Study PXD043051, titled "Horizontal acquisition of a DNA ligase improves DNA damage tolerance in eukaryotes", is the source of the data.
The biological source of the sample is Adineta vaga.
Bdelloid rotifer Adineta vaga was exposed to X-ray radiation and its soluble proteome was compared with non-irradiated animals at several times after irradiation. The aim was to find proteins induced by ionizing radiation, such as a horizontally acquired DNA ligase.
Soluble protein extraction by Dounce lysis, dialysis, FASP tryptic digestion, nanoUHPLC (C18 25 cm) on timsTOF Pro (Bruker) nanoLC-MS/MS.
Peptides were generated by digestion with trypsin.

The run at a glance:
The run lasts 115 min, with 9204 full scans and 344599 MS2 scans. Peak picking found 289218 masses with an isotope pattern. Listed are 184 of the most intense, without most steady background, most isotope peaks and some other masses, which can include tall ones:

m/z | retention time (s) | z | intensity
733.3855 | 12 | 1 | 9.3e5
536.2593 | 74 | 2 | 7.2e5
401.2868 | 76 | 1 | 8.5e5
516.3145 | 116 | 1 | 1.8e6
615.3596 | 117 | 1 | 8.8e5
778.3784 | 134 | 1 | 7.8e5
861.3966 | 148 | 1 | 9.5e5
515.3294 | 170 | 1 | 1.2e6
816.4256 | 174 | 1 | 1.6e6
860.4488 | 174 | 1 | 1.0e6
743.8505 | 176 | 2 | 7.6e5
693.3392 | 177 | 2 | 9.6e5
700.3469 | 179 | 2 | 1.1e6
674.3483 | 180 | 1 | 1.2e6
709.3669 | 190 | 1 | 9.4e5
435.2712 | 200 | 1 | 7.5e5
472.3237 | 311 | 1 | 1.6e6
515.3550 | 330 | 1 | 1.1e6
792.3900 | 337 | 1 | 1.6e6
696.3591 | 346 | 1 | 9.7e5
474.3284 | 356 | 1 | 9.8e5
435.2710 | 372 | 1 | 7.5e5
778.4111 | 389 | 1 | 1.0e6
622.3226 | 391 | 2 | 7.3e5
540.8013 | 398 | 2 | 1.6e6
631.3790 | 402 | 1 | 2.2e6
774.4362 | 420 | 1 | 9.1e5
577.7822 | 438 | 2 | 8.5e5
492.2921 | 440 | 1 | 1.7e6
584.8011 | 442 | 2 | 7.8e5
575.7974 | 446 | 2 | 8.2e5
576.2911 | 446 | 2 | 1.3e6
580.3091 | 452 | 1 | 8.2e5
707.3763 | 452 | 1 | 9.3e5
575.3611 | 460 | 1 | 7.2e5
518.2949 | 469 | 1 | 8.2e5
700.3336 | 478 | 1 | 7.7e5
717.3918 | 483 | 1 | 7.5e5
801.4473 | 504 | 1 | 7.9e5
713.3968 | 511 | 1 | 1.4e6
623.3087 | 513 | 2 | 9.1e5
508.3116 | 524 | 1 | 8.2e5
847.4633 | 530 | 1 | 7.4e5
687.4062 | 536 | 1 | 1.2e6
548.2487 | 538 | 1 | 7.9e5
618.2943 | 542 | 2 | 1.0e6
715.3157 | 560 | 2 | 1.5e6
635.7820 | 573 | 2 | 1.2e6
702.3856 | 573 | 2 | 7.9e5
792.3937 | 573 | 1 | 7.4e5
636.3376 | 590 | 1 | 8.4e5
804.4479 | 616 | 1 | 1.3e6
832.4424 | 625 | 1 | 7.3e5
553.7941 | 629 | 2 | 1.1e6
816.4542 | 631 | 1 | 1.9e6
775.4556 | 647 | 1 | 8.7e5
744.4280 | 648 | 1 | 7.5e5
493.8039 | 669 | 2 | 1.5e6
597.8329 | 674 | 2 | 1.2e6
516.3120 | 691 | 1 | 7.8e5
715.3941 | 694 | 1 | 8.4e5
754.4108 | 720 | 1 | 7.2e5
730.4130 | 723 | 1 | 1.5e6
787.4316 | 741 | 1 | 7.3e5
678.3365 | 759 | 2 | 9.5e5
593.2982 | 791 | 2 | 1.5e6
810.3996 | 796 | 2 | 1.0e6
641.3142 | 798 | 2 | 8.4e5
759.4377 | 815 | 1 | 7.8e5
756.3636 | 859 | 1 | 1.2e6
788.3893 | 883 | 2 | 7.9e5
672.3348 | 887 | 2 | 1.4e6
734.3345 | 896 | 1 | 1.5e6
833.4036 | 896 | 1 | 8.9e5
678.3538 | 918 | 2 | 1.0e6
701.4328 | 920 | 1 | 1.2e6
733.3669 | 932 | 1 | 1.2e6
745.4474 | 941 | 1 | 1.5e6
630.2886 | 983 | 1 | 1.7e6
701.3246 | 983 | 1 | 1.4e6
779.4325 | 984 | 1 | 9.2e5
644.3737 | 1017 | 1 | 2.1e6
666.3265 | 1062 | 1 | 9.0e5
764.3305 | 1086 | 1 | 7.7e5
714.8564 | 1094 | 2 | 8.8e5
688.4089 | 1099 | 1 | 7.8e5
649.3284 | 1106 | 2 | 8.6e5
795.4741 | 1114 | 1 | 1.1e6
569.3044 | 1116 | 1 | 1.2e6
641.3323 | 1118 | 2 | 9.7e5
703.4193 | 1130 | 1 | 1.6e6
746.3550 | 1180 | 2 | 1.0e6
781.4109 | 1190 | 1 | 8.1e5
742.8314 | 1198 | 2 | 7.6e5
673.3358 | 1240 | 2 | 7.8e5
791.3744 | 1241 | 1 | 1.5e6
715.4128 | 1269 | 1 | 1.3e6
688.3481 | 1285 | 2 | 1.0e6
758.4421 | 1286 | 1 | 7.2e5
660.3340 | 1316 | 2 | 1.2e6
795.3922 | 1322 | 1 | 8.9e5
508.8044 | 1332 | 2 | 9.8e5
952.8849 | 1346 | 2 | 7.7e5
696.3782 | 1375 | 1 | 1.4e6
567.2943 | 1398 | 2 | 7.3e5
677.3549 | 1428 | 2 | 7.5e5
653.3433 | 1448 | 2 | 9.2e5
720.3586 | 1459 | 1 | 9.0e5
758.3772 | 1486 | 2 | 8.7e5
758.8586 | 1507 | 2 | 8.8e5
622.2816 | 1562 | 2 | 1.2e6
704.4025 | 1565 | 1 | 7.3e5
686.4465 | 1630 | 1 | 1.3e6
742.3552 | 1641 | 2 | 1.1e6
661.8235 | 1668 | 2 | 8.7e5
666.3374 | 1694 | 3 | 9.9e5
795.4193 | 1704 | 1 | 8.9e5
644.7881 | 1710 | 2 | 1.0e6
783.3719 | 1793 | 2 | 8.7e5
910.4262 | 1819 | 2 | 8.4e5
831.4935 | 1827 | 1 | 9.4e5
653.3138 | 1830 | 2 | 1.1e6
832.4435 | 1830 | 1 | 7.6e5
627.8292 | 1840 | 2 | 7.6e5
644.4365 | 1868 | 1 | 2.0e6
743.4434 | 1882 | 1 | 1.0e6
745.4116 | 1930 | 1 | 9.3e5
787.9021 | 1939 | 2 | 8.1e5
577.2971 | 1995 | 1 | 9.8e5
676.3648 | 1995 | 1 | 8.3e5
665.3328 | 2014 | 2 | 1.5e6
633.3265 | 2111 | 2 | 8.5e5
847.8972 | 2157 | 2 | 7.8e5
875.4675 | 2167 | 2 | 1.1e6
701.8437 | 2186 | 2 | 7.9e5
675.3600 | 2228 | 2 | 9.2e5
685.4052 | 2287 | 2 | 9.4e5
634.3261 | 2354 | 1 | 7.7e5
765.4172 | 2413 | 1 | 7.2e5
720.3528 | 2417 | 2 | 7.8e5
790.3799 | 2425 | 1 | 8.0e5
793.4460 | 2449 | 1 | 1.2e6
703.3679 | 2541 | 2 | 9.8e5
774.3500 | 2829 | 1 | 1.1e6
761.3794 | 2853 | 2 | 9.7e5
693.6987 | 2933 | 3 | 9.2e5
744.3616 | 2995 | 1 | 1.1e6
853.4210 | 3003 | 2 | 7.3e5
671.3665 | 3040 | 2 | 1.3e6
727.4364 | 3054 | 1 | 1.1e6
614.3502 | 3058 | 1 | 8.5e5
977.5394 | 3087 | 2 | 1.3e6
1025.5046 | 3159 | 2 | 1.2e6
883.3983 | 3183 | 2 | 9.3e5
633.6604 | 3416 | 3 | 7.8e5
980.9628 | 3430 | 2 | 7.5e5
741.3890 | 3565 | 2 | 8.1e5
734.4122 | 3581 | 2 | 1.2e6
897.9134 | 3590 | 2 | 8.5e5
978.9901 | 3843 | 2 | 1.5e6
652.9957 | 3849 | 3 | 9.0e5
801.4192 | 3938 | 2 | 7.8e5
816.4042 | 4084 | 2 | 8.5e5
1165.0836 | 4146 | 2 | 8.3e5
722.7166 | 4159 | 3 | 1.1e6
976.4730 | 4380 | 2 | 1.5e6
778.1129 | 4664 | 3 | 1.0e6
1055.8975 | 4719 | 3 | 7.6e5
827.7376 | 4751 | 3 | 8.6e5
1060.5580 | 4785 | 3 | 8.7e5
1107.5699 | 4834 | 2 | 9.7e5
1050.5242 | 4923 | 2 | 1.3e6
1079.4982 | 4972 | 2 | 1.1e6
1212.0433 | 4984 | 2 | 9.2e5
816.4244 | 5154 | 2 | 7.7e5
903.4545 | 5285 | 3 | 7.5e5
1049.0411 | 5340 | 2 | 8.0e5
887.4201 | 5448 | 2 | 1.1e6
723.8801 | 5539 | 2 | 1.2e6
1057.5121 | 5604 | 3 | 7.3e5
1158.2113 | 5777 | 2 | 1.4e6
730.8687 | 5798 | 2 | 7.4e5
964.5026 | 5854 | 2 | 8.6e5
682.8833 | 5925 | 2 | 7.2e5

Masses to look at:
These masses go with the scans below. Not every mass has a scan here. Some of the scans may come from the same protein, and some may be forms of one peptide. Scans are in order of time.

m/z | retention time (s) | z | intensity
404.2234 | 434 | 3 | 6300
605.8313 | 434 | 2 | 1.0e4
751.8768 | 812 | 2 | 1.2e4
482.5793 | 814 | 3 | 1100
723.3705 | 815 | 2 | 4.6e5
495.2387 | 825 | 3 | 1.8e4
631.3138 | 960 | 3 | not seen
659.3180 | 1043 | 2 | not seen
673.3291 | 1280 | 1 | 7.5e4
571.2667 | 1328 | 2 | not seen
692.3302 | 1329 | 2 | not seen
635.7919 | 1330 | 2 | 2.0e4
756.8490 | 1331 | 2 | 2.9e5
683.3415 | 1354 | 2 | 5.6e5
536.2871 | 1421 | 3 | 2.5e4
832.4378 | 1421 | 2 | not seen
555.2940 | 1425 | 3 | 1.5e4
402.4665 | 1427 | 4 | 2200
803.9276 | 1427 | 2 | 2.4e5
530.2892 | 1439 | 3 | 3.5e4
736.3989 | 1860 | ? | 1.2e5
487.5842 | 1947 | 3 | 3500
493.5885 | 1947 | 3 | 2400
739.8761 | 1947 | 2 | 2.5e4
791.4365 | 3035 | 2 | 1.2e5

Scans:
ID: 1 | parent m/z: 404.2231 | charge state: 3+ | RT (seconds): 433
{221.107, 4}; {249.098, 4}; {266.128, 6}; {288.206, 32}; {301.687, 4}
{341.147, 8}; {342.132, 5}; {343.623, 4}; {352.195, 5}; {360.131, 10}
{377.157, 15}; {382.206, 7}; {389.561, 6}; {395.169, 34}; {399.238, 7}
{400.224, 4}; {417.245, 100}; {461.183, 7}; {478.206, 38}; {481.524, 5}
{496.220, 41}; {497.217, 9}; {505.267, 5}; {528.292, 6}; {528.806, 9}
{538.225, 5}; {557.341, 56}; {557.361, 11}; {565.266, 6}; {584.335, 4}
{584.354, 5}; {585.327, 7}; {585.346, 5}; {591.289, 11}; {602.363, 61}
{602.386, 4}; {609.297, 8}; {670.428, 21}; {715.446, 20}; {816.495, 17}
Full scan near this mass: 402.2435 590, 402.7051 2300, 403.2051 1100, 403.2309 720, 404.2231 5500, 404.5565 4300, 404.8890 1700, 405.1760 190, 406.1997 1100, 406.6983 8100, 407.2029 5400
Rank 1: HQETLK[+57.0215]ELR
Probability correct: 90%
From: Myosin heavy chain (EDS130_LOCUS17796, A0A814KYG7, Adineta ricciae)
Peak labels:
ion	m/z
y2	288.206
y3	417.245
y4	602.363
y4^2+	301.687
y5	715.446
y6	816.495
b2	266.128
b3	395.169
b4	496.220
b5	609.297
y3-H2O	399.238
y3-NH3	400.224
y4-H2O	584.354
y4-NH3	585.327
y8-H2O^2+	528.292
b2-NH3	249.098
b3-H2O	377.157
b4-H2O	478.206
b5-H2O	591.289

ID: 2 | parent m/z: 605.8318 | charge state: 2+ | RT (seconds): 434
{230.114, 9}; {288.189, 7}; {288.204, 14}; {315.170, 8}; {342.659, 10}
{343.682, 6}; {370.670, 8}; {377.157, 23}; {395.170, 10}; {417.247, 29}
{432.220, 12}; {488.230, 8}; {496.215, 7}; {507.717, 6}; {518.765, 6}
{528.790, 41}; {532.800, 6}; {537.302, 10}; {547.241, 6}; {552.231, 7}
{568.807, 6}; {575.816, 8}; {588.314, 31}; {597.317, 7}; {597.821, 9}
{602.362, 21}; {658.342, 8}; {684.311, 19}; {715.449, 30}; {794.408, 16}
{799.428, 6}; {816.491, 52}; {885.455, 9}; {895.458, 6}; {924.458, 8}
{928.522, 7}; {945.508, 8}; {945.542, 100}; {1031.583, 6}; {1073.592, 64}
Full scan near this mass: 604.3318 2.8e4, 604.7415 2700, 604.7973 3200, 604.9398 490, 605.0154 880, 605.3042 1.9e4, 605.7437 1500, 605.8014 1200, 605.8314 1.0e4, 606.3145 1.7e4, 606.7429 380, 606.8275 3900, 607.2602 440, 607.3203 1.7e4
The same neutral mass as scan 1, in a different charge state and at about the same time. Shared peaks include scan 1's b3, b4, y2, y3, y4, y5 and y6.
Rank 1: HQETLK[+57.0215]ELR
Probability correct: 90%
From: Myosin heavy chain (EDS130_LOCUS17796, A0A814KYG7, Adineta ricciae)
Peak labels:
ion	m/z
y2	288.204
y3	417.247
y4	602.362
y5	715.449
y6	816.491
y7	945.542
y8	1073.592
y8^2+	537.302
b3	395.170
b4	496.215
b6	794.408
b8^2+	518.765
y7-NH3	928.522
y8-NH3^2+	528.790
b3-H2O	377.157
p-NH3^2+	597.317
p-NH3^2+ 13C	597.821

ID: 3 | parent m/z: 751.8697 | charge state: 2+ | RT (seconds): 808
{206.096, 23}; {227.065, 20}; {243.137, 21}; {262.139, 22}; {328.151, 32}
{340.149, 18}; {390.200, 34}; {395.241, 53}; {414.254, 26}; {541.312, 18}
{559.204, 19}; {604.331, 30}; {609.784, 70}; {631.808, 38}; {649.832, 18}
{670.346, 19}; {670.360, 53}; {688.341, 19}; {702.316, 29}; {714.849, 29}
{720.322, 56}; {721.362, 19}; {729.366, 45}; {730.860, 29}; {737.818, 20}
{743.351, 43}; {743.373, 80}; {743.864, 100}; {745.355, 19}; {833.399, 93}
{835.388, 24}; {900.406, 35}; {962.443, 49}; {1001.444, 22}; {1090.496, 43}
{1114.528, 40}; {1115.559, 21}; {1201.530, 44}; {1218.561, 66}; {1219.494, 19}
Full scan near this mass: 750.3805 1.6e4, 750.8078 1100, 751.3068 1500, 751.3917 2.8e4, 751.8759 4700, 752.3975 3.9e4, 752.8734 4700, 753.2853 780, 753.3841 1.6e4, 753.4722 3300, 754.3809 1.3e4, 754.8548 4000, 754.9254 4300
Rank 1: K[+57.0215]VQQELEESAER
Probability correct: 35%
Could also be: another sequence or form (65%)
From: Myosin heavy chain (EDS130_LOCUS17796, A0A814KYG7, Adineta ricciae), if the peptide is right
Peak labels:
ion	m/z
y6	720.322
y7	833.399
y8	962.443
y9	1090.496
y10	1218.561
y10^2+	609.784
b4	541.312
b5	670.346
y6-H2O	702.316
y10-NH3	1201.530
b3-H2O	395.241
p-NH3^2+	743.373

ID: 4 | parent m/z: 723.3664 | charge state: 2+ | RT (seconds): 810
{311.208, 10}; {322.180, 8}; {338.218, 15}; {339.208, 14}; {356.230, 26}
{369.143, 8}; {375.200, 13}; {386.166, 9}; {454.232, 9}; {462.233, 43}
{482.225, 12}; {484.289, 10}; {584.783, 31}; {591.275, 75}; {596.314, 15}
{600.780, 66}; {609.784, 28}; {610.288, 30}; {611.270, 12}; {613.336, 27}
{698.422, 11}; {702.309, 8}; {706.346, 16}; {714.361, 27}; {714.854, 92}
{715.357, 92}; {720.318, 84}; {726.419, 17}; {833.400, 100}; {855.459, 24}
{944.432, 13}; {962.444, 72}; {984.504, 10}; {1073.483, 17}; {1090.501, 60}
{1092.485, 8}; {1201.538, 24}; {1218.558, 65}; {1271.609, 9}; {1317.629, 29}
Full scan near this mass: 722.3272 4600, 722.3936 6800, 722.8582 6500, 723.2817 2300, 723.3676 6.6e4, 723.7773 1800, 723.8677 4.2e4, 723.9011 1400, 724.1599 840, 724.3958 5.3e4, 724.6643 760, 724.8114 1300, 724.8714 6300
Rank 1: KVQQELEESAER
Probability correct: 99%
From: Myosin heavy chain (EDS130_LOCUS17796, A0A814KYG7, Adineta ricciae)
Peak labels:
ion	m/z
y3	375.200
y4	462.233
y5	591.275
y6	720.318
y7	833.400
y8	962.444
y9	1090.501
y10	1218.558
y10^2+	609.784
y11	1317.629
b3	356.230
b4	484.289
b5	613.336
b6	726.419
b7	855.459
b8	984.504
b11	1271.609
y6-H2O	702.309
y8-H2O	944.432
y9-NH3	1073.483
y10-NH3	1201.538
y10-H2O^2+	600.780
b3-H2O	338.218
b3-NH3	339.208
a6	698.422
p-H2O^2+	714.361
p-NH3^2+	714.854
QQE internal	386.166
y10^2+ 13C	610.288
p-NH3^2+ 13C	715.357

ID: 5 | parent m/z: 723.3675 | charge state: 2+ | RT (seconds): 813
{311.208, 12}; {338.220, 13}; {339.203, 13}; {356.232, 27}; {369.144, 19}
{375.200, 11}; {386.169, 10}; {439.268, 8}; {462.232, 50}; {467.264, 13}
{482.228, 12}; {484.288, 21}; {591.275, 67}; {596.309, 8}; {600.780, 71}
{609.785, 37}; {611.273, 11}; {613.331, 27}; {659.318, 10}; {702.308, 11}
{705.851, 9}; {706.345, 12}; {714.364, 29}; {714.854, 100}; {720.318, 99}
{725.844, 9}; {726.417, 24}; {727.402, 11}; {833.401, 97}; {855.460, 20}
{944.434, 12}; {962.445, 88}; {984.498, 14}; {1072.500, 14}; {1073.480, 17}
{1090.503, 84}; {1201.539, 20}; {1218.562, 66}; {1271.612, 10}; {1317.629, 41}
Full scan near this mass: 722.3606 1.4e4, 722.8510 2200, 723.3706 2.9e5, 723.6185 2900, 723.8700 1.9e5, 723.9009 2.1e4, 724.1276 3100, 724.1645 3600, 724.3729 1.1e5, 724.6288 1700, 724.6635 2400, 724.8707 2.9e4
The same precursor as scan 4 and at about the same time. Recurring here: scan 4's y5, y6, y7, y8, y9, y10, y10^2+ and y11.
Rank 1: KVQQELEESAER
Probability correct: 99%
From: Myosin heavy chain (EDS130_LOCUS17796, A0A814KYG7, Adineta ricciae)
Peak labels:
ion	m/z
y3	375.200
y4	462.232
y5	591.275
y6	720.318
y7	833.401
y8	962.445
y9	1090.503
y10	1218.562
y10^2+	609.785
y11	1317.629
y11^2+	659.318
b3	356.232
b4	484.288
b5	613.331
b6	726.417
b7	855.460
b8	984.498
b11	1271.612
y6-H2O	702.308
y8-H2O	944.434
y9-H2O	1072.500
y9-NH3	1073.480
y10-NH3	1201.539
y10-H2O^2+	600.780
b3-H2O	338.220
b3-NH3	339.203
b4-NH3	467.264
b5-NH3	596.309
p-H2O^2+	714.364
p-NH3^2+	714.854
QQE internal	386.169

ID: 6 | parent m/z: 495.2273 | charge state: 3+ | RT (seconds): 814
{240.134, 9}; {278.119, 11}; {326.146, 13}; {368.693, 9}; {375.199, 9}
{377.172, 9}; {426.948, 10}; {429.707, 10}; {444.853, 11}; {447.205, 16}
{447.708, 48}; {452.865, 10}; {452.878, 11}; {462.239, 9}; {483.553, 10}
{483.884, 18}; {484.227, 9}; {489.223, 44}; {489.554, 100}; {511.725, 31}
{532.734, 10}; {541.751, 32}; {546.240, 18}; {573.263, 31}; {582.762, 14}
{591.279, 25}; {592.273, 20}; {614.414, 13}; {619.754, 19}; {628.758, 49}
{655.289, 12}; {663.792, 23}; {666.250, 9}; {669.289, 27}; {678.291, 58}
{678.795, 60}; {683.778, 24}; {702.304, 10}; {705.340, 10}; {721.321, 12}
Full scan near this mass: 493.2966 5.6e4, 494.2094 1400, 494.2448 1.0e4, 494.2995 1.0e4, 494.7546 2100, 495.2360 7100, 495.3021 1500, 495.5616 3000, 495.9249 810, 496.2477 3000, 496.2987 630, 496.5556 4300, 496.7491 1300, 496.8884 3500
Compared with scan 5, this peptide measures about 37.94 Da heavier. Recurring here: scan 5's y3, y4 and y5. Shifted by that mass, divided by the ion's charge: scan 5's y10^2+ to 628.758, y11^2+ to 678.291.
Rank 1: KVQQELEESAER with a calcium ion in place of two protons (+37.947 Da) (unlocalised)
Probability correct: 90%
From: Myosin heavy chain (EDS130_LOCUS17796, A0A814KYG7, Adineta ricciae)
Peak labels:
ion	m/z
y3	375.199
y4	462.239
y5	591.279
y10^2+	628.758
y11^2+	678.291
b5^2+	326.146
b7^2+	447.205
b8^2+	511.725
b11^2+	655.289
y5-H2O	573.263
y6-H2O	702.304
y10-H2O^2+	619.754
y11-H2O^2+	669.289
b9-H2O^2+	546.240
p-H2O^3+	489.223
p-NH3^3+	489.554
y11^2+ 13C	678.795

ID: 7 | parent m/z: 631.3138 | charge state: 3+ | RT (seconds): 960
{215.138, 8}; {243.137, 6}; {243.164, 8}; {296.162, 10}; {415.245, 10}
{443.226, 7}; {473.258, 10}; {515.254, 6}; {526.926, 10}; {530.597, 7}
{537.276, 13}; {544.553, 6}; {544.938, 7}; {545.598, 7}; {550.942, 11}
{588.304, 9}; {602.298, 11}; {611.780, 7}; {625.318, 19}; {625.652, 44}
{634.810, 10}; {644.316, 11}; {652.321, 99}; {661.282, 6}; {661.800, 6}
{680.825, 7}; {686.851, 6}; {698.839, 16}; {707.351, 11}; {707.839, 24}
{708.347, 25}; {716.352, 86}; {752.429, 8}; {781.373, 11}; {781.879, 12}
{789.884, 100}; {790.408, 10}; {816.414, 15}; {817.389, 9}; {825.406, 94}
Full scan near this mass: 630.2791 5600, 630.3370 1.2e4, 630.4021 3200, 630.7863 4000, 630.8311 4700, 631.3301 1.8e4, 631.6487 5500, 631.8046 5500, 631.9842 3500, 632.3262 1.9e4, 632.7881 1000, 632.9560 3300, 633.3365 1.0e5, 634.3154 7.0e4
Rank 1: ELAFQTEEDRKNQQR
Probability correct: 90%
From: Myosin heavy chain (EDS130_LOCUS17796, A0A814KYG7, Adineta ricciae)
Peak labels:
ion	m/z
y6^2+	415.245
y8^2+	537.276
y10^2+	652.321
y11^2+	716.352
y12^2+	789.884
y12^3+	526.926
y13^2+	825.406
y14^3+	588.304
b2	243.137
y11-H2O^2+	707.351
y11-NH3^2+	707.839
y12-NH3^2+	781.373
y13-H2O^2+	816.414
b3-H2O	296.162
b4-H2O	443.226
a2	215.138
p-H2O^3+	625.318
y12-NH3^2+ 13C	781.879

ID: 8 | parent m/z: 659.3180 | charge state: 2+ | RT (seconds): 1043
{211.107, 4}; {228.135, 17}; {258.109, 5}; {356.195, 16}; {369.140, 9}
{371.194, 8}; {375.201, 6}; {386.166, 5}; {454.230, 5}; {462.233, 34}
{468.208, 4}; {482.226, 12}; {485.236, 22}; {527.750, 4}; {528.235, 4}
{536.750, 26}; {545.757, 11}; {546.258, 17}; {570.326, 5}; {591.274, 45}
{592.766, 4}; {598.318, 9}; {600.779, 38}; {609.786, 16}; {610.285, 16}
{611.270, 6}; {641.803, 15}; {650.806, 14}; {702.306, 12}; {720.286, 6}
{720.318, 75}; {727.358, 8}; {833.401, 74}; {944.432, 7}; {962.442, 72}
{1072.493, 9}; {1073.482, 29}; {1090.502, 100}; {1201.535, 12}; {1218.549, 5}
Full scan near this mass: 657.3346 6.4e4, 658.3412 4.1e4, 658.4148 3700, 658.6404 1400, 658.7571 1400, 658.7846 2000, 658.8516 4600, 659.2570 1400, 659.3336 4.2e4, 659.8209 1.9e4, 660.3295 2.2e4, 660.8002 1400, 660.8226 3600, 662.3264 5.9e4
Relative to scan 4, the neutral mass is about 128.10 Da lighter. Recurring here: scan 4's y4, y5, y6, y7, y8, y9, y10 and y10^2+. Moved by the same mass: scan 4's b3 to 228.135 (b2 here), b4 to 356.195 (b3 here), b5 to 485.236 (b4 here), b6 to 598.318 (b5 here), b7 to 727.358 (b6 here).
Rank 1: VQQELEESAER
Probability correct: 99%
From: Myosin heavy chain (EDS130_LOCUS17796, A0A814KYG7, Adineta ricciae)
Peak labels:
ion	m/z
y3	375.201
y4	462.233
y5	591.274
y6	720.318
y7	833.401
y8	962.442
y9	1090.502
y9^2+	545.757
y10	1218.549
y10^2+	609.786
b2	228.135
b3	356.195
b4	485.236
b5	598.318
b6	727.358
y6-H2O	702.306
y8-H2O	944.432
y9-H2O	1072.493
y9-NH3	1073.482
y9-H2O^2+	536.750
y10-NH3	1201.535
y10-H2O^2+	600.779
b2-NH3	211.107
b4-NH3	468.208
a5	570.326
p-NH3^2+	650.806
QE internal	258.109
QEL internal	371.194
QQE internal	386.166
y10^2+ 13C	610.285

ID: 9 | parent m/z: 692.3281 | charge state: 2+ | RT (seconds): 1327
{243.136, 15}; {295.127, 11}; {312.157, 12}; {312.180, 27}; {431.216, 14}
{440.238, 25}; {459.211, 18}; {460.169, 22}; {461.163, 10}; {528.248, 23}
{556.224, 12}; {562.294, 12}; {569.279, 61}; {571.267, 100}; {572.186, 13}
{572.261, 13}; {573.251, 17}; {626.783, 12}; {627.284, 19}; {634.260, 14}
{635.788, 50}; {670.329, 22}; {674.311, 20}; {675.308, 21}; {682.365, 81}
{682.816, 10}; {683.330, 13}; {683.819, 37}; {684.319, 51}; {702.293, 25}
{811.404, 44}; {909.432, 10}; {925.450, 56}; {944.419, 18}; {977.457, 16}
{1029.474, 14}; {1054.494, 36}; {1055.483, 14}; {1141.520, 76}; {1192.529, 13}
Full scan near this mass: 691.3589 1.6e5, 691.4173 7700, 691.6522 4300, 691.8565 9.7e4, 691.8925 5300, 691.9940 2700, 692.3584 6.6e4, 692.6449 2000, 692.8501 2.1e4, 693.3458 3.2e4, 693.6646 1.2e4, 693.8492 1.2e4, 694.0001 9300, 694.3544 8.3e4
Rank 1: LESENELEQHR
Probability correct: 99%
From: Myosin heavy chain (EDS130_LOCUS17796, A0A814KYG7, Adineta ricciae)
Peak labels:
ion	m/z
y2	312.180
y3	440.238
y4	569.279
y5	682.365
y6	811.404
y7	925.450
y8	1054.494
y9	1141.520
y9^2+	571.267
y10^2+	635.788
b2	243.136
b4	459.211
b5	573.251
b6	702.293
b8	944.419
y10-H2O^2+	626.783
y10-NH3^2+	627.284
b3-H2O	312.157
b5-NH3	556.224
b10-NH3	1192.529
a4	431.216
p-H2O^2+	683.330
p-NH3^2+	683.819
ESEN internal	460.169
p-NH3^2+ 13C	684.319

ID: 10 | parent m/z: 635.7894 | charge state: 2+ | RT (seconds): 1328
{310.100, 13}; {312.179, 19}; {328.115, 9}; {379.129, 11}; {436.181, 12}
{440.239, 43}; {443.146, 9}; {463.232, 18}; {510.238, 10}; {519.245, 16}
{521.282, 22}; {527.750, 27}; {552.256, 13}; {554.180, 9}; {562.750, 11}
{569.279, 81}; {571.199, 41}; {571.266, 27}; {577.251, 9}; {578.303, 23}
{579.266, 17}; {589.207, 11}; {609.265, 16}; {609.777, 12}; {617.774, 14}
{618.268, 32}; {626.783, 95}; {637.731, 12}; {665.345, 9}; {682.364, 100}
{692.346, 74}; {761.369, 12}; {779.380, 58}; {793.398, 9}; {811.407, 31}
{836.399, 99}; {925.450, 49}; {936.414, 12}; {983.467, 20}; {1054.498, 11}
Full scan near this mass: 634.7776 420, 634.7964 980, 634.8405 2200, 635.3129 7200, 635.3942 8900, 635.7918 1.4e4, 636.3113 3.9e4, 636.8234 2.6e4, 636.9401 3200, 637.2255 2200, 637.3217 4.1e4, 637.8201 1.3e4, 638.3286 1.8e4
Relative to scan 9, this peptide measures about 113.08 Da lighter. The peaks in common include that scan's y2, y3, y4, y5, y6, y7, y8 and y9^2+. Shifted by that mass: scan 9's b6 to 589.207 (b5 here).
Rank 1: ESENELEQHR
Probability correct: 99%
From: Myosin heavy chain (EDS130_LOCUS17796, A0A814KYG7, Adineta ricciae)
Peak labels:
ion	m/z
y2	312.179
y3	440.239
y4	569.279
y5	682.364
y6	811.407
y7	925.450
y7^2+	463.232
y8	1054.498
y8^2+	527.750
y9^2+	571.266
b5	589.207
y4-NH3	552.256
y6-H2O	793.398
y9-NH3^2+	562.750
b3-H2O	328.115
b4-NH3	443.146
b5-H2O	571.199
p-H2O^2+	626.783

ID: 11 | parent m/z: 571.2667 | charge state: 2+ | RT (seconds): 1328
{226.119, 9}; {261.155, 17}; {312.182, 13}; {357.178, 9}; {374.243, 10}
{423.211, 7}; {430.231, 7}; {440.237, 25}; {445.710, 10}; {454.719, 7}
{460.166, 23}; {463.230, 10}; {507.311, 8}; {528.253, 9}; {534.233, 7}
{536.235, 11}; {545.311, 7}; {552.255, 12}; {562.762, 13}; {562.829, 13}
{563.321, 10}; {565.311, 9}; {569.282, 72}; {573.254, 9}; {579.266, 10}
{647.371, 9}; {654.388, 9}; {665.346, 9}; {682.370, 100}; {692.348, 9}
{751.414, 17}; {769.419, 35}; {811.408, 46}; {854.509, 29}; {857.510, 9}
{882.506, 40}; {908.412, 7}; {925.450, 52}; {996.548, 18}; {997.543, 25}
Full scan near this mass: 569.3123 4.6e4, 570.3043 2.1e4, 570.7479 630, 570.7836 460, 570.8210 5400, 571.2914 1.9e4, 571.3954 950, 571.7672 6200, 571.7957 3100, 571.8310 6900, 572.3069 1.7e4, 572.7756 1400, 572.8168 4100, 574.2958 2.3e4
Relative to scan 10, this peptide measures about 129.05 Da lighter. The peaks in common include scan 10's y2, y3, y4, y5, y6, y7 and y7^2+. Moved by the same mass: scan 10's b5 to 460.166 (b4 here).
Rank 1: SENELEQHR
Probability correct: 99%
From: Myosin heavy chain (EDS130_LOCUS17796, A0A814KYG7, Adineta ricciae)
Peak labels:
ion	m/z
y2	312.182
y3	440.237
y4	569.282
y5	682.370
y6	811.408
y7	925.450
y7^2+	463.230
b4	460.166
b5	573.254
y3-NH3	423.211
y4-NH3	552.255
y5-NH3	665.346
y7-NH3	908.412
y7-NH3^2+	454.719
p-NH3^2+	562.762
NEL internal	357.178

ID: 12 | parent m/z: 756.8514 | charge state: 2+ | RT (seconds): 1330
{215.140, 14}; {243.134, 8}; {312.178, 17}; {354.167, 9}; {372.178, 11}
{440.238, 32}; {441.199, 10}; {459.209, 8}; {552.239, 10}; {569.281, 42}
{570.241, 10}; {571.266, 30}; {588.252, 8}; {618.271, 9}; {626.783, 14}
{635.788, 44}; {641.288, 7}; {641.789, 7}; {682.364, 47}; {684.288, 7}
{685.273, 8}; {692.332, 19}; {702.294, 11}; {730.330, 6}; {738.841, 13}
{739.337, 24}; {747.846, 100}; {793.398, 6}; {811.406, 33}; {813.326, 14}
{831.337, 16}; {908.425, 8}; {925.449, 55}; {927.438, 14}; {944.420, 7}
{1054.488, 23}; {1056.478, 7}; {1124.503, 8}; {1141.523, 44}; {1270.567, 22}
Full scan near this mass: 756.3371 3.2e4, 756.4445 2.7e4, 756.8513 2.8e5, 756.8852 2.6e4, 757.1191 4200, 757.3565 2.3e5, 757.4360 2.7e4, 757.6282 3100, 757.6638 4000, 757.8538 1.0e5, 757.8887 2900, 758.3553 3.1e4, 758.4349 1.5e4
Relative to scan 9, the neutral mass is about 129.05 Da heavier. Shared peaks include that scan's y4, y5, y6, y7, y8, y9, y9^2+ and y10^2+. Moved by the same mass: scan 9's b2 to 372.178 (b3 here), b4 to 588.252 (b5 here), b5 to 702.294 (b6 here), b6 to 831.337 (b7 here).
Rank 1: ELESENELEQHR
Probability correct: 99%
From: Myosin heavy chain (EDS130_LOCUS17796, A0A814KYG7, Adineta ricciae)
Peak labels:
ion	m/z
y2	312.178
y3	440.238
y4	569.281
y5	682.364
y6	811.406
y7	925.449
y8	1054.488
y9	1141.523
y9^2+	571.266
y10	1270.567
y10^2+	635.788
y11^2+	692.332
b2	243.134
b3	372.178
b4	459.209
b5	588.252
b6	702.294
b7	831.337
b8	944.420
y6-H2O	793.398
y7-NH3	908.425
y9-NH3	1124.503
y10-H2O^2+	626.783
b3-H2O	354.167
b4-H2O	441.199
b5-H2O	570.241
b6-H2O	684.288
b6-NH3	685.273
b7-H2O	813.326
a2	215.140
p-H2O^2+	747.846

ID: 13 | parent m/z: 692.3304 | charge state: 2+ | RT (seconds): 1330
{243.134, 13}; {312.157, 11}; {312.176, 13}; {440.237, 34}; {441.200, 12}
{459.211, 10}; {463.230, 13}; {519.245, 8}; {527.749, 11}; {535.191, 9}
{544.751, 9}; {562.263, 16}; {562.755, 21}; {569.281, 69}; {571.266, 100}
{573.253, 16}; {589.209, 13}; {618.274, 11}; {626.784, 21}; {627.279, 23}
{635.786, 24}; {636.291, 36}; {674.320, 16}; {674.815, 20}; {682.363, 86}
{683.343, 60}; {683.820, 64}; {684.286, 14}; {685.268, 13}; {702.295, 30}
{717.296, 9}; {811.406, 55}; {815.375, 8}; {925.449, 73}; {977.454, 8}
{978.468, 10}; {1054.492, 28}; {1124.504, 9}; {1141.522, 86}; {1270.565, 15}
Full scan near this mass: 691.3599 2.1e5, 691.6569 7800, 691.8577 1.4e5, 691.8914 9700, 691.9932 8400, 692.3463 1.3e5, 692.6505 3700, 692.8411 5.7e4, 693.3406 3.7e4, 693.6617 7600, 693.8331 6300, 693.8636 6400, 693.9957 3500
The same precursor as scan 9 and at about the same time. Shared peaks include scan 9's y4, y5, y6, y7, y8, y9, y9^2+ and y10^2+.
Rank 1: LESENELEQHR
Probability correct: 99%
From: Myosin heavy chain (EDS130_LOCUS17796, A0A814KYG7, Adineta ricciae)
Peak labels:
ion	m/z
y2	312.176
y3	440.237
y4	569.281
y5	682.363
y6	811.406
y7	925.449
y7^2+	463.230
y8	1054.492
y8^2+	527.749
y9	1141.522
y9^2+	571.266
y10	1270.565
y10^2+	635.786
b2	243.134
b4	459.211
b5	573.253
b6	702.295
b7	815.375
y9-NH3	1124.504
y9-H2O^2+	562.263
y9-NH3^2+	562.755
y10-H2O^2+	626.784
y10-NH3^2+	627.279
b3-H2O	312.157
b4-H2O	441.200
b6-H2O	684.286
b6-NH3	685.268
p-NH3^2+	683.820
y10^2+ 13C	636.291

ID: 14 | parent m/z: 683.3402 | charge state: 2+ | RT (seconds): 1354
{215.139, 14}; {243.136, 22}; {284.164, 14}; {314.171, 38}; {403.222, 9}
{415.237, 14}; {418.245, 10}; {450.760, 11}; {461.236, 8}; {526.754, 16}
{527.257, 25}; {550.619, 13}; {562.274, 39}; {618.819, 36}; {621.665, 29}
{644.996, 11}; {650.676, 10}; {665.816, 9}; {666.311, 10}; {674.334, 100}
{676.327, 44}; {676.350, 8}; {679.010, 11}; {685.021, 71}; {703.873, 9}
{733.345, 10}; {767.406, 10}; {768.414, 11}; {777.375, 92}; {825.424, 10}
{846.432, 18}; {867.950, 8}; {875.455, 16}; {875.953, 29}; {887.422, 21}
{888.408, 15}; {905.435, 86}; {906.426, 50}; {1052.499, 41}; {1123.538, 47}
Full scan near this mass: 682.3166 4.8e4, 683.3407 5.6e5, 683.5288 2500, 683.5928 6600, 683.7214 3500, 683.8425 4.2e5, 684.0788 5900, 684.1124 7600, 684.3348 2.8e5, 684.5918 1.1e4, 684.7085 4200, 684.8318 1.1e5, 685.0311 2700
Relative to scan 7, the neutral mass is about 526.25 Da lighter. The peaks in common include that scan's b2. Moved by the same mass, divided by the ion's charge: scan 7's y12^2+ to 526.754 (y8^2+ here), y13^2+ to 562.274 (y9^2+ here).
Rank 1: ELAFQTEEDRK
Probability correct: 99%
From: Myosin heavy chain (EDS130_LOCUS17796, A0A814KYG7, Adineta ricciae)
Peak labels:
ion	m/z
y3	418.245
y5	676.327
y6	777.375
y7	905.435
y8	1052.499
y8^2+	526.754
y9	1123.538
y9^2+	562.274
y10^2+	618.819
b2	243.136
b3	314.171
b4	461.236
y7-H2O	887.422
y7-NH3	888.408
a2	215.139
p-H2O^2+	674.334

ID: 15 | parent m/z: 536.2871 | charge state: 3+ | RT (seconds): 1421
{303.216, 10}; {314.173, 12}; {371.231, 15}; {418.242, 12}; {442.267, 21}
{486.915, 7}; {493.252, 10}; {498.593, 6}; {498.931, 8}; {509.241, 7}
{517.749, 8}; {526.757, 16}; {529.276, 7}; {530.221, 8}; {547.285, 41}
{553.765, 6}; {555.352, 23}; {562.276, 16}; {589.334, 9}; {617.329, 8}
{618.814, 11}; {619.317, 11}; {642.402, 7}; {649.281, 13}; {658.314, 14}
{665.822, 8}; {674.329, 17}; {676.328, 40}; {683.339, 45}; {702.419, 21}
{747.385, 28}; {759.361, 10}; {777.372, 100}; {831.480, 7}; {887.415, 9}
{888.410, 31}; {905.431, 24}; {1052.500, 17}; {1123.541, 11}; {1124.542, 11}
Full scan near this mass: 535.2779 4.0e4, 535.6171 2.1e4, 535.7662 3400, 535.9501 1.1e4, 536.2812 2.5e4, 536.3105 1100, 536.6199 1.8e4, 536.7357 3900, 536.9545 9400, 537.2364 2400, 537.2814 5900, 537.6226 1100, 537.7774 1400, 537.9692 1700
Compared with scan 14, the neutral mass is about 241.17 Da heavier. The peaks in common include scan 14's y5, y6, y7, y8, y8^2+, y9, y9^2+ and y10^2+. Moved by the same mass: that scan's b3 to 555.352 (b5 here), b4 to 702.419 (b6 here).
Rank 1: LKELAFQTEEDRK
Probability correct: 99%
From: Myosin heavy chain (EDS130_LOCUS17796, A0A814KYG7, Adineta ricciae)
Peak labels:
ion	m/z
y2	303.216
y3	418.242
y4	547.285
y5	676.328
y6	777.372
y7	905.431
y8	1052.500
y8^2+	526.757
y9	1123.541
y9^2+	562.276
y10^2+	618.814
y11^2+	683.339
y12^2+	747.385
y12^3+	498.593
b3	371.231
b5	555.352
b6	702.419
y4-H2O	529.276
y5-H2O	658.314
y6-H2O	759.361
y7-H2O	887.415
y7-NH3	888.410
y8-H2O^2+	517.749
y9-NH3^2+	553.765
y11-H2O^2+	674.329
ELA internal	314.173
KELA internal	442.267
EEDR internal	530.221
y12^3+ 13C	498.931
y10^2+ 13C	619.317
y9 13C	1124.542

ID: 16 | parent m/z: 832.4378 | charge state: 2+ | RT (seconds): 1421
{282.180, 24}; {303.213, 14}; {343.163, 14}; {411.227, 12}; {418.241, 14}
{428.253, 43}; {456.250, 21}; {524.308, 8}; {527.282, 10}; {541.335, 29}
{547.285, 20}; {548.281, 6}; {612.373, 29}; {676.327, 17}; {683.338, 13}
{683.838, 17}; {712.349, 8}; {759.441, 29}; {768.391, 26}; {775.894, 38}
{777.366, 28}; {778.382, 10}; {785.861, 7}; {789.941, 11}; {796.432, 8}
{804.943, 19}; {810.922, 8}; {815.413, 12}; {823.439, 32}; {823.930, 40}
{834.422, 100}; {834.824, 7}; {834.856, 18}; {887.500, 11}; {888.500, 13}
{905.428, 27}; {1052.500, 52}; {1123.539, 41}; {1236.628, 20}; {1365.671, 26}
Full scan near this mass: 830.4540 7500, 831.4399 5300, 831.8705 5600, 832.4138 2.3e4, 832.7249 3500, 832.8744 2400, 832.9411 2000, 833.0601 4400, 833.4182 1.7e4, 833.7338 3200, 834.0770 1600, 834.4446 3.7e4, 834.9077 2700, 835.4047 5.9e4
Compared with scan 15, this peptide measures about 57.02 Da heavier. Shared peaks include that scan's y3, y4, y5, y6, y7, y8, y9 and y11^2+. Shifted by that mass, divided by the ion's charge: that scan's b3 to 428.253, b5 to 612.373, b6 to 759.441, y12^2+ to 775.894.
Rank 1: LK[+57.0215]ELAFQTEEDRK
Probability correct: 75%
Could also be: another sequence or form (25%)
From: Myosin heavy chain (EDS130_LOCUS17796, A0A814KYG7, Adineta ricciae), if the peptide is right
Peak labels:
ion	m/z
y2	303.213
y3	418.241
y4	547.285
y5	676.327
y6	777.366
y7	905.428
y8	1052.500
y9	1123.539
y10	1236.628
y11	1365.671
y11^2+	683.338
y12^2+	775.894
b3	428.253
b4	541.335
b5	612.373
b6	759.441
b7	887.500
b2-NH3	282.180
b3-NH3	411.227
b4-NH3	524.308
p-H2O^2+	823.439
p-NH3^2+	823.930
y11^2+ 13C	683.838

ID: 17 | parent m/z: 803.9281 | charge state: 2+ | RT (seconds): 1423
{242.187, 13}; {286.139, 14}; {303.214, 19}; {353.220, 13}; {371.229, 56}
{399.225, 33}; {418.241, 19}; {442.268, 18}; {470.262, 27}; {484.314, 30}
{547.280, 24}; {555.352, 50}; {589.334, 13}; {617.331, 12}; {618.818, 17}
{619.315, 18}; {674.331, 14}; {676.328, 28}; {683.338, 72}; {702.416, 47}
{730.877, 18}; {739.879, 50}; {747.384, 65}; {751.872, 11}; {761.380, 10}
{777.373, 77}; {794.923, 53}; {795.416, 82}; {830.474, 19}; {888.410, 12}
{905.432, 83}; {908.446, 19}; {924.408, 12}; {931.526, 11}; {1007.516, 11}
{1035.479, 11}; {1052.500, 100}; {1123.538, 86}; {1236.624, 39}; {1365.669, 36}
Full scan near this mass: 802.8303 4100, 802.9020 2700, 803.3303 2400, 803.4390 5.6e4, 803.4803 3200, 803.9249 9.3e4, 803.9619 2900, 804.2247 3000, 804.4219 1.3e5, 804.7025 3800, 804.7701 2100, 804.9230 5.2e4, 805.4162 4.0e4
Same neutral mass as scan 15, in a different charge state and at about the same time. Shared peaks include that scan's y5, y6, y7, y8, y9, y10^2+, y11^2+ and y12^2+.
Rank 1: LKELAFQTEEDRK
Probability correct: 99%
From: Myosin heavy chain (EDS130_LOCUS17796, A0A814KYG7, Adineta ricciae)
Peak labels:
ion	m/z
y2	303.214
y3	418.241
y4	547.280
y5	676.328
y6	777.373
y7	905.432
y8	1052.500
y9	1123.538
y10	1236.624
y10^2+	618.818
y11	1365.669
y11^2+	683.338
y12^2+	747.384
b2	242.187
b3	371.229
b4	484.314
b5	555.352
b6	702.416
b7	830.474
b8	931.526
b12^2+	730.877
y7-NH3	888.410
y8-NH3	1035.479
y11-H2O^2+	674.331
b3-H2O	353.220
p-H2O^2+	794.923
p-NH3^2+	795.416
KELA internal	442.268
y10^2+ 13C	619.315

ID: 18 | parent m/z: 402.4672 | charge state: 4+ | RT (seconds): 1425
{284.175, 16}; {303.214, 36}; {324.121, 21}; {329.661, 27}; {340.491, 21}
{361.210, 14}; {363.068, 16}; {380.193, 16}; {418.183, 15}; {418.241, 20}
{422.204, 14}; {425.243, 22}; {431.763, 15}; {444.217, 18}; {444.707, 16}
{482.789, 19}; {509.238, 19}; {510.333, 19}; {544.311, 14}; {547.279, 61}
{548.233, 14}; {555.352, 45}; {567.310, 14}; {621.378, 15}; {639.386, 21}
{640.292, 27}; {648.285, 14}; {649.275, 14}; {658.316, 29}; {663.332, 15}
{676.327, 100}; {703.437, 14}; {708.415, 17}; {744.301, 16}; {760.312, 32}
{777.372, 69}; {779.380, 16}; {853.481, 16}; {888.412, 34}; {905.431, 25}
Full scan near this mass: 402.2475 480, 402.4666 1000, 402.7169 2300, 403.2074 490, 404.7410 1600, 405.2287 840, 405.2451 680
The same neutral mass as scan 15, in a different charge state and at about the same time. Recurring here: that scan's b5, y2, y3, y4, y5, y6 and y7.
Rank 1: LKELAFQTEEDRK
Probability correct: 99%
From: Myosin heavy chain (EDS130_LOCUS17796, A0A814KYG7, Adineta ricciae)
Peak labels:
ion	m/z
y2	303.214
y3	418.241
y4	547.279
y5	676.327
y6	777.372
y7	905.431
b5	555.352
y5-H2O	658.316
y5-H2O^2+	329.661
y7-NH3	888.412
y7-H2O^2+	444.217
y7-NH3^2+	444.707

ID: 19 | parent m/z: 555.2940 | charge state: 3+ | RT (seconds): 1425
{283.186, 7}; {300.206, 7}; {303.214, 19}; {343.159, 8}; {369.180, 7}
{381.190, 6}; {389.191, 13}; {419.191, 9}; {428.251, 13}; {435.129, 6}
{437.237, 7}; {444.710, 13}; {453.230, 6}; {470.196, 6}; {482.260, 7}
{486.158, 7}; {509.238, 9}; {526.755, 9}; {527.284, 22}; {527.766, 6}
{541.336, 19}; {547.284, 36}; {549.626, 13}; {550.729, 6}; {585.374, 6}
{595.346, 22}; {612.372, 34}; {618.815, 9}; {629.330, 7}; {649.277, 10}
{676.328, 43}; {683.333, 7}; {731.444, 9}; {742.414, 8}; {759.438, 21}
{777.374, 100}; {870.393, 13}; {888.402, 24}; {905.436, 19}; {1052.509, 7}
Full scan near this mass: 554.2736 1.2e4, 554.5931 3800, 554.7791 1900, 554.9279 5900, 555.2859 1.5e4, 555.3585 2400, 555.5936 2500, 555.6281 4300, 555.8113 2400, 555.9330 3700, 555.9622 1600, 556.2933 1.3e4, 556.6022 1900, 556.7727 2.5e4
Rank 1: [+57.0215]-LKELAFQTEEDRK
Probability correct: 40%
Could also be: LK[+57.0215]ELAFQTEEDRK (30%); another sequence or form (30%)
The site of the modification is ambiguous.
From: Myosin heavy chain (EDS130_LOCUS17796, A0A814KYG7, Adineta ricciae), if the peptide is right
Peak labels (first sequence):
ion	m/z
y2	303.214
y4	547.284
y5	676.328
y6	777.374
y6^2+	389.191
y7	905.436
y8	1052.509
y8^2+	526.755
y10^2+	618.815
y11^2+	683.333
b3	428.251
b4	541.336
b5	612.372
b6	759.438
y7-NH3	888.402
y7-NH3^2+	444.710
b5-NH3	595.346
b6-NH3	742.414
a6	731.444

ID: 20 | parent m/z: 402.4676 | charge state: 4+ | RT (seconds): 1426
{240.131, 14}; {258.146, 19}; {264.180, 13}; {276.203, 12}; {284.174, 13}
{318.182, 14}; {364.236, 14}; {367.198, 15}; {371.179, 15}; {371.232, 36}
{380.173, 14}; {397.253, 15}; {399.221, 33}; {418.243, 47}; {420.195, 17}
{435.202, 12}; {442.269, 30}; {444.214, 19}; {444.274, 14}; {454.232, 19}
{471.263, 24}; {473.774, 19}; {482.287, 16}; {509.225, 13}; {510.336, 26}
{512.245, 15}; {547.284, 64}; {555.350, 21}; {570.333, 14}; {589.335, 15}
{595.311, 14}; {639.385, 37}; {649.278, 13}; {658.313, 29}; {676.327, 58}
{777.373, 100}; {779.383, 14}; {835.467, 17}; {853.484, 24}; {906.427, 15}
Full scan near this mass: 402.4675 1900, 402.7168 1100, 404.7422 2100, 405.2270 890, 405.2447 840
Same neutral mass as scan 17, in a different charge state and at about the same time. Recurring here: scan 17's b3, b5, y3, y4, y5 and y6.
Rank 1: LKELAFQTEEDRK
Probability correct: 99%
From: Myosin heavy chain (EDS130_LOCUS17796, A0A814KYG7, Adineta ricciae)
Peak labels:
ion	m/z
y3	418.243
y4	547.284
y5	676.327
y6	777.373
b3	371.232
b5	555.350
b10^2+	595.311
y5-H2O	658.313
y7-H2O^2+	444.214
KE internal	258.146
KELA internal	442.269

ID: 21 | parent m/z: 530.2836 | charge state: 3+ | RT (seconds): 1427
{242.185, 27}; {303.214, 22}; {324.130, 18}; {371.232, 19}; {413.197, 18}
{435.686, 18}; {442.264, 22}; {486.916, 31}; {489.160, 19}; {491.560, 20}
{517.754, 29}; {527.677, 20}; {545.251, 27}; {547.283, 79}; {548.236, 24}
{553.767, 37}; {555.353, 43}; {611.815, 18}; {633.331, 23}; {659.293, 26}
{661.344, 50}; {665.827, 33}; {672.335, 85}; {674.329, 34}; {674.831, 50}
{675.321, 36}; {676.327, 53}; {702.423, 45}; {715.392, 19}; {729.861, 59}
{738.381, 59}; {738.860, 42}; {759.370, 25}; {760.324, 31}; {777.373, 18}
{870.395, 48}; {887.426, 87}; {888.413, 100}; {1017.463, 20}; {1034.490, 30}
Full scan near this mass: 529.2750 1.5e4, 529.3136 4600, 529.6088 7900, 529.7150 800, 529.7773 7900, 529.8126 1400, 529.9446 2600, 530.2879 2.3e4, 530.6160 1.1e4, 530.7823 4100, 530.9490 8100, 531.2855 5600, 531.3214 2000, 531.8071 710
Relative to scan 15, the neutral mass is about 18.01 Da lighter. Recurring here: scan 15's b3, b5, b6, y2, y4 and y5. Moved by the same mass, divided by the ion's charge: scan 15's y6 to 759.370, y7 to 887.426, y8 to 1034.490, y8^2+ to 517.754, y11^2+ to 674.329.
Rank 1: LKELAFQT[-18.0106]EEDRK
Probability correct: 85%
Could also be: another sequence or form (15%)
From: Myosin heavy chain (EDS130_LOCUS17796, A0A814KYG7, Adineta ricciae)
Peak labels:
ion	m/z
y2	303.214
y4	547.283
y5	676.327
y6	759.370
y7	887.426
y8	1034.490
y8^2+	517.754
y11^2+	674.329
y12^2+	738.381
b2	242.185
b3	371.232
b5	555.353
b6	702.423
y5-NH3	659.293
y7-NH3	870.395
y8-NH3	1017.463
y11-NH3^2+	665.827
y12-NH3^2+	729.861
y11^2+ 13C	674.831

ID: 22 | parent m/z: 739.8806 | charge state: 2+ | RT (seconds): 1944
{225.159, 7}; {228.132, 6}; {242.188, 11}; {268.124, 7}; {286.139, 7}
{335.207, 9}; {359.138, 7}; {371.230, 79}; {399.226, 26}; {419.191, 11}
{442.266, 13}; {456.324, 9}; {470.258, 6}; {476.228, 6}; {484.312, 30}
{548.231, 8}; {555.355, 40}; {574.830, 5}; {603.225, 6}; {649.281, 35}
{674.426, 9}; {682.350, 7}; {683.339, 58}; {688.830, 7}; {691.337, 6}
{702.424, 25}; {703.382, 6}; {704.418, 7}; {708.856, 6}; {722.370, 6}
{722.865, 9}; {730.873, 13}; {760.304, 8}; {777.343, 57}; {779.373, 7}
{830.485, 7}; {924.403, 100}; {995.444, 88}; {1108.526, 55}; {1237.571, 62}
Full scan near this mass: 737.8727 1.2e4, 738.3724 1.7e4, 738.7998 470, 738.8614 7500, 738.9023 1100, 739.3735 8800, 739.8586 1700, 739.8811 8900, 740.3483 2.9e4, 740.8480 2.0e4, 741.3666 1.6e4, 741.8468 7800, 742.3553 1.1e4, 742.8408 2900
Compared with scan 15, this peptide measures about 128.09 Da lighter. The peaks in common include scan 15's b3, b5 and b6. Shifted by that mass: scan 15's y4 to 419.191 (y3 here), y5 to 548.231 (y4 here), y6 to 649.281 (y5 here), y7 to 777.343 (y6 here), y8 to 924.403 (y7 here).
Rank 1: LKELAFQTEEDR
Probability correct: 99%
From: Myosin heavy chain (EDS130_LOCUS17796, A0A814KYG7, Adineta ricciae)
Peak labels:
ion	m/z
y3	419.191
y4	548.231
y5	649.281
y6	777.343
y7	924.403
y8	995.444
y9	1108.526
y10	1237.571
y11^2+	683.339
b2	242.188
b3	371.230
b4	484.312
b5	555.355
b6	702.424
b7	830.485
y6-NH3	760.304
b2-NH3	225.159
a6	674.426
p-H2O^2+	730.873
KELA internal	442.266

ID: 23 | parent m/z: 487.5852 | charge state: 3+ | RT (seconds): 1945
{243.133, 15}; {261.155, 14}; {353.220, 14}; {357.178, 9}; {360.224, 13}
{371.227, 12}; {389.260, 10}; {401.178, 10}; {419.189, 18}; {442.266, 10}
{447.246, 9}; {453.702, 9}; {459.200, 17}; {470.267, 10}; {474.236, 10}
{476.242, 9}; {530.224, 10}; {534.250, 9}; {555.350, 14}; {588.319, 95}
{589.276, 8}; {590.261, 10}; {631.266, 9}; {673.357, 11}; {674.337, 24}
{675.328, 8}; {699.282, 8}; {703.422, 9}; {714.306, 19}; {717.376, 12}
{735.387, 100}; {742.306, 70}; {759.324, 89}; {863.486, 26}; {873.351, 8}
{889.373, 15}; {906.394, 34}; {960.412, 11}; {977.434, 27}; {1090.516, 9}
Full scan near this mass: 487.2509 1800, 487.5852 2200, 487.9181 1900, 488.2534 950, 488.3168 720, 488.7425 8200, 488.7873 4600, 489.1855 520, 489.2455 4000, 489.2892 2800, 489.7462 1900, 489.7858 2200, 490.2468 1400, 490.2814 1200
Rank 1: LKELAFQTE[-18.0106]EDR
Probability correct: 45%
Could also be: LKELAFQT[-18.0106]EEDR (35%); another sequence or form (20%)
The site of the modification is ambiguous.
From: Myosin heavy chain (EDS130_LOCUS17796, A0A814KYG7, Adineta ricciae)
Peak labels (first sequence):
ion	m/z
y3	419.189
y4	530.224
y5	631.266
y6	759.324
y7	906.394
y7^2+	453.702
y8	977.434
y9	1090.516
y11^2+	674.337
b3	371.227
b5	555.350
y3-H2O	401.178
y6-NH3	742.306
y7-NH3	889.373
y8-NH3	960.412
b3-H2O	353.220
EL internal	243.133
KELA internal	442.266

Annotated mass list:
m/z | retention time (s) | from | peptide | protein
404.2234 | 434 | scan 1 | HQETLK[+57.0215]ELR | Myosin heavy chain (A0A814KYG7)
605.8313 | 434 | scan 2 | HQETLK[+57.0215]ELR | Myosin heavy chain (A0A814KYG7)
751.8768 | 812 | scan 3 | K[+57.0215]VQQELEESAER (only a guess) | Myosin heavy chain (A0A814KYG7), if the peptide is right
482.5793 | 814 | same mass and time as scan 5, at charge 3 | KVQQELEESAER | Myosin heavy chain (A0A814KYG7)
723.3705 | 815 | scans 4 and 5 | KVQQELEESAER | Myosin heavy chain (A0A814KYG7)
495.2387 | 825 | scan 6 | KVQQELEESAER, carrying a calcium ion in place of two protons (+37.947 Da) at an undetermined site | Myosin heavy chain (A0A814KYG7)
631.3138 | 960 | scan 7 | ELAFQTEEDRKNQQR | Myosin heavy chain (A0A814KYG7)
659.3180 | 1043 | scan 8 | VQQELEESAER | Myosin heavy chain (A0A814KYG7)
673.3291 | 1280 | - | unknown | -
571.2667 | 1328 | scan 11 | SENELEQHR | Myosin heavy chain (A0A814KYG7)
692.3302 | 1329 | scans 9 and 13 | LESENELEQHR | Myosin heavy chain (A0A814KYG7)
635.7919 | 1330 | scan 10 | ESENELEQHR | Myosin heavy chain (A0A814KYG7)
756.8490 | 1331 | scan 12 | ELESENELEQHR | Myosin heavy chain (A0A814KYG7)
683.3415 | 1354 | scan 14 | ELAFQTEEDRK | Myosin heavy chain (A0A814KYG7)
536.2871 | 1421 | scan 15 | LKELAFQTEEDRK | Myosin heavy chain (A0A814KYG7)
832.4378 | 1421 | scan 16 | LK[+57.0215]ELAFQTEEDRK (uncertain) | Myosin heavy chain (A0A814KYG7), if the peptide is right
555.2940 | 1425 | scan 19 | [+57.0215]-LKELAFQTEEDRK (only a guess) | Myosin heavy chain (A0A814KYG7), if the peptide is right
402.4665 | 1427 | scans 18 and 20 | LKELAFQTEEDRK | Myosin heavy chain (A0A814KYG7)
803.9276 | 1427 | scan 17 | LKELAFQTEEDRK | Myosin heavy chain (A0A814KYG7)
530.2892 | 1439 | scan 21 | LKELAFQT[-18.0106]EEDRK | Myosin heavy chain (A0A814KYG7)
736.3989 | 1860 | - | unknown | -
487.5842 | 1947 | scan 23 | LKELAFQTE[-18.0106]EDR (site uncertain) | Myosin heavy chain (A0A814KYG7)
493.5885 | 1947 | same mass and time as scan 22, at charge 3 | LKELAFQTEEDR | Myosin heavy chain (A0A814KYG7)
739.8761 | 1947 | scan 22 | LKELAFQTEEDR | Myosin heavy chain (A0A814KYG7)
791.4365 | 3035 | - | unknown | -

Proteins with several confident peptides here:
- Scans 1, 2, 4, 5, 6, 7, 8, 9, 10, 11, 12, 13, 14, 15, 17, 18, 20, 21, 22 and 23: 11 peptides of Myosin heavy chain (EDS130_LOCUS17796, A0A814KYG7, Adineta ricciae). These scans cover residues 2171-2191, 2197-2213 and 2248-2259 of its 2309 residues. Scans 3, 16 and 19 may belong here too.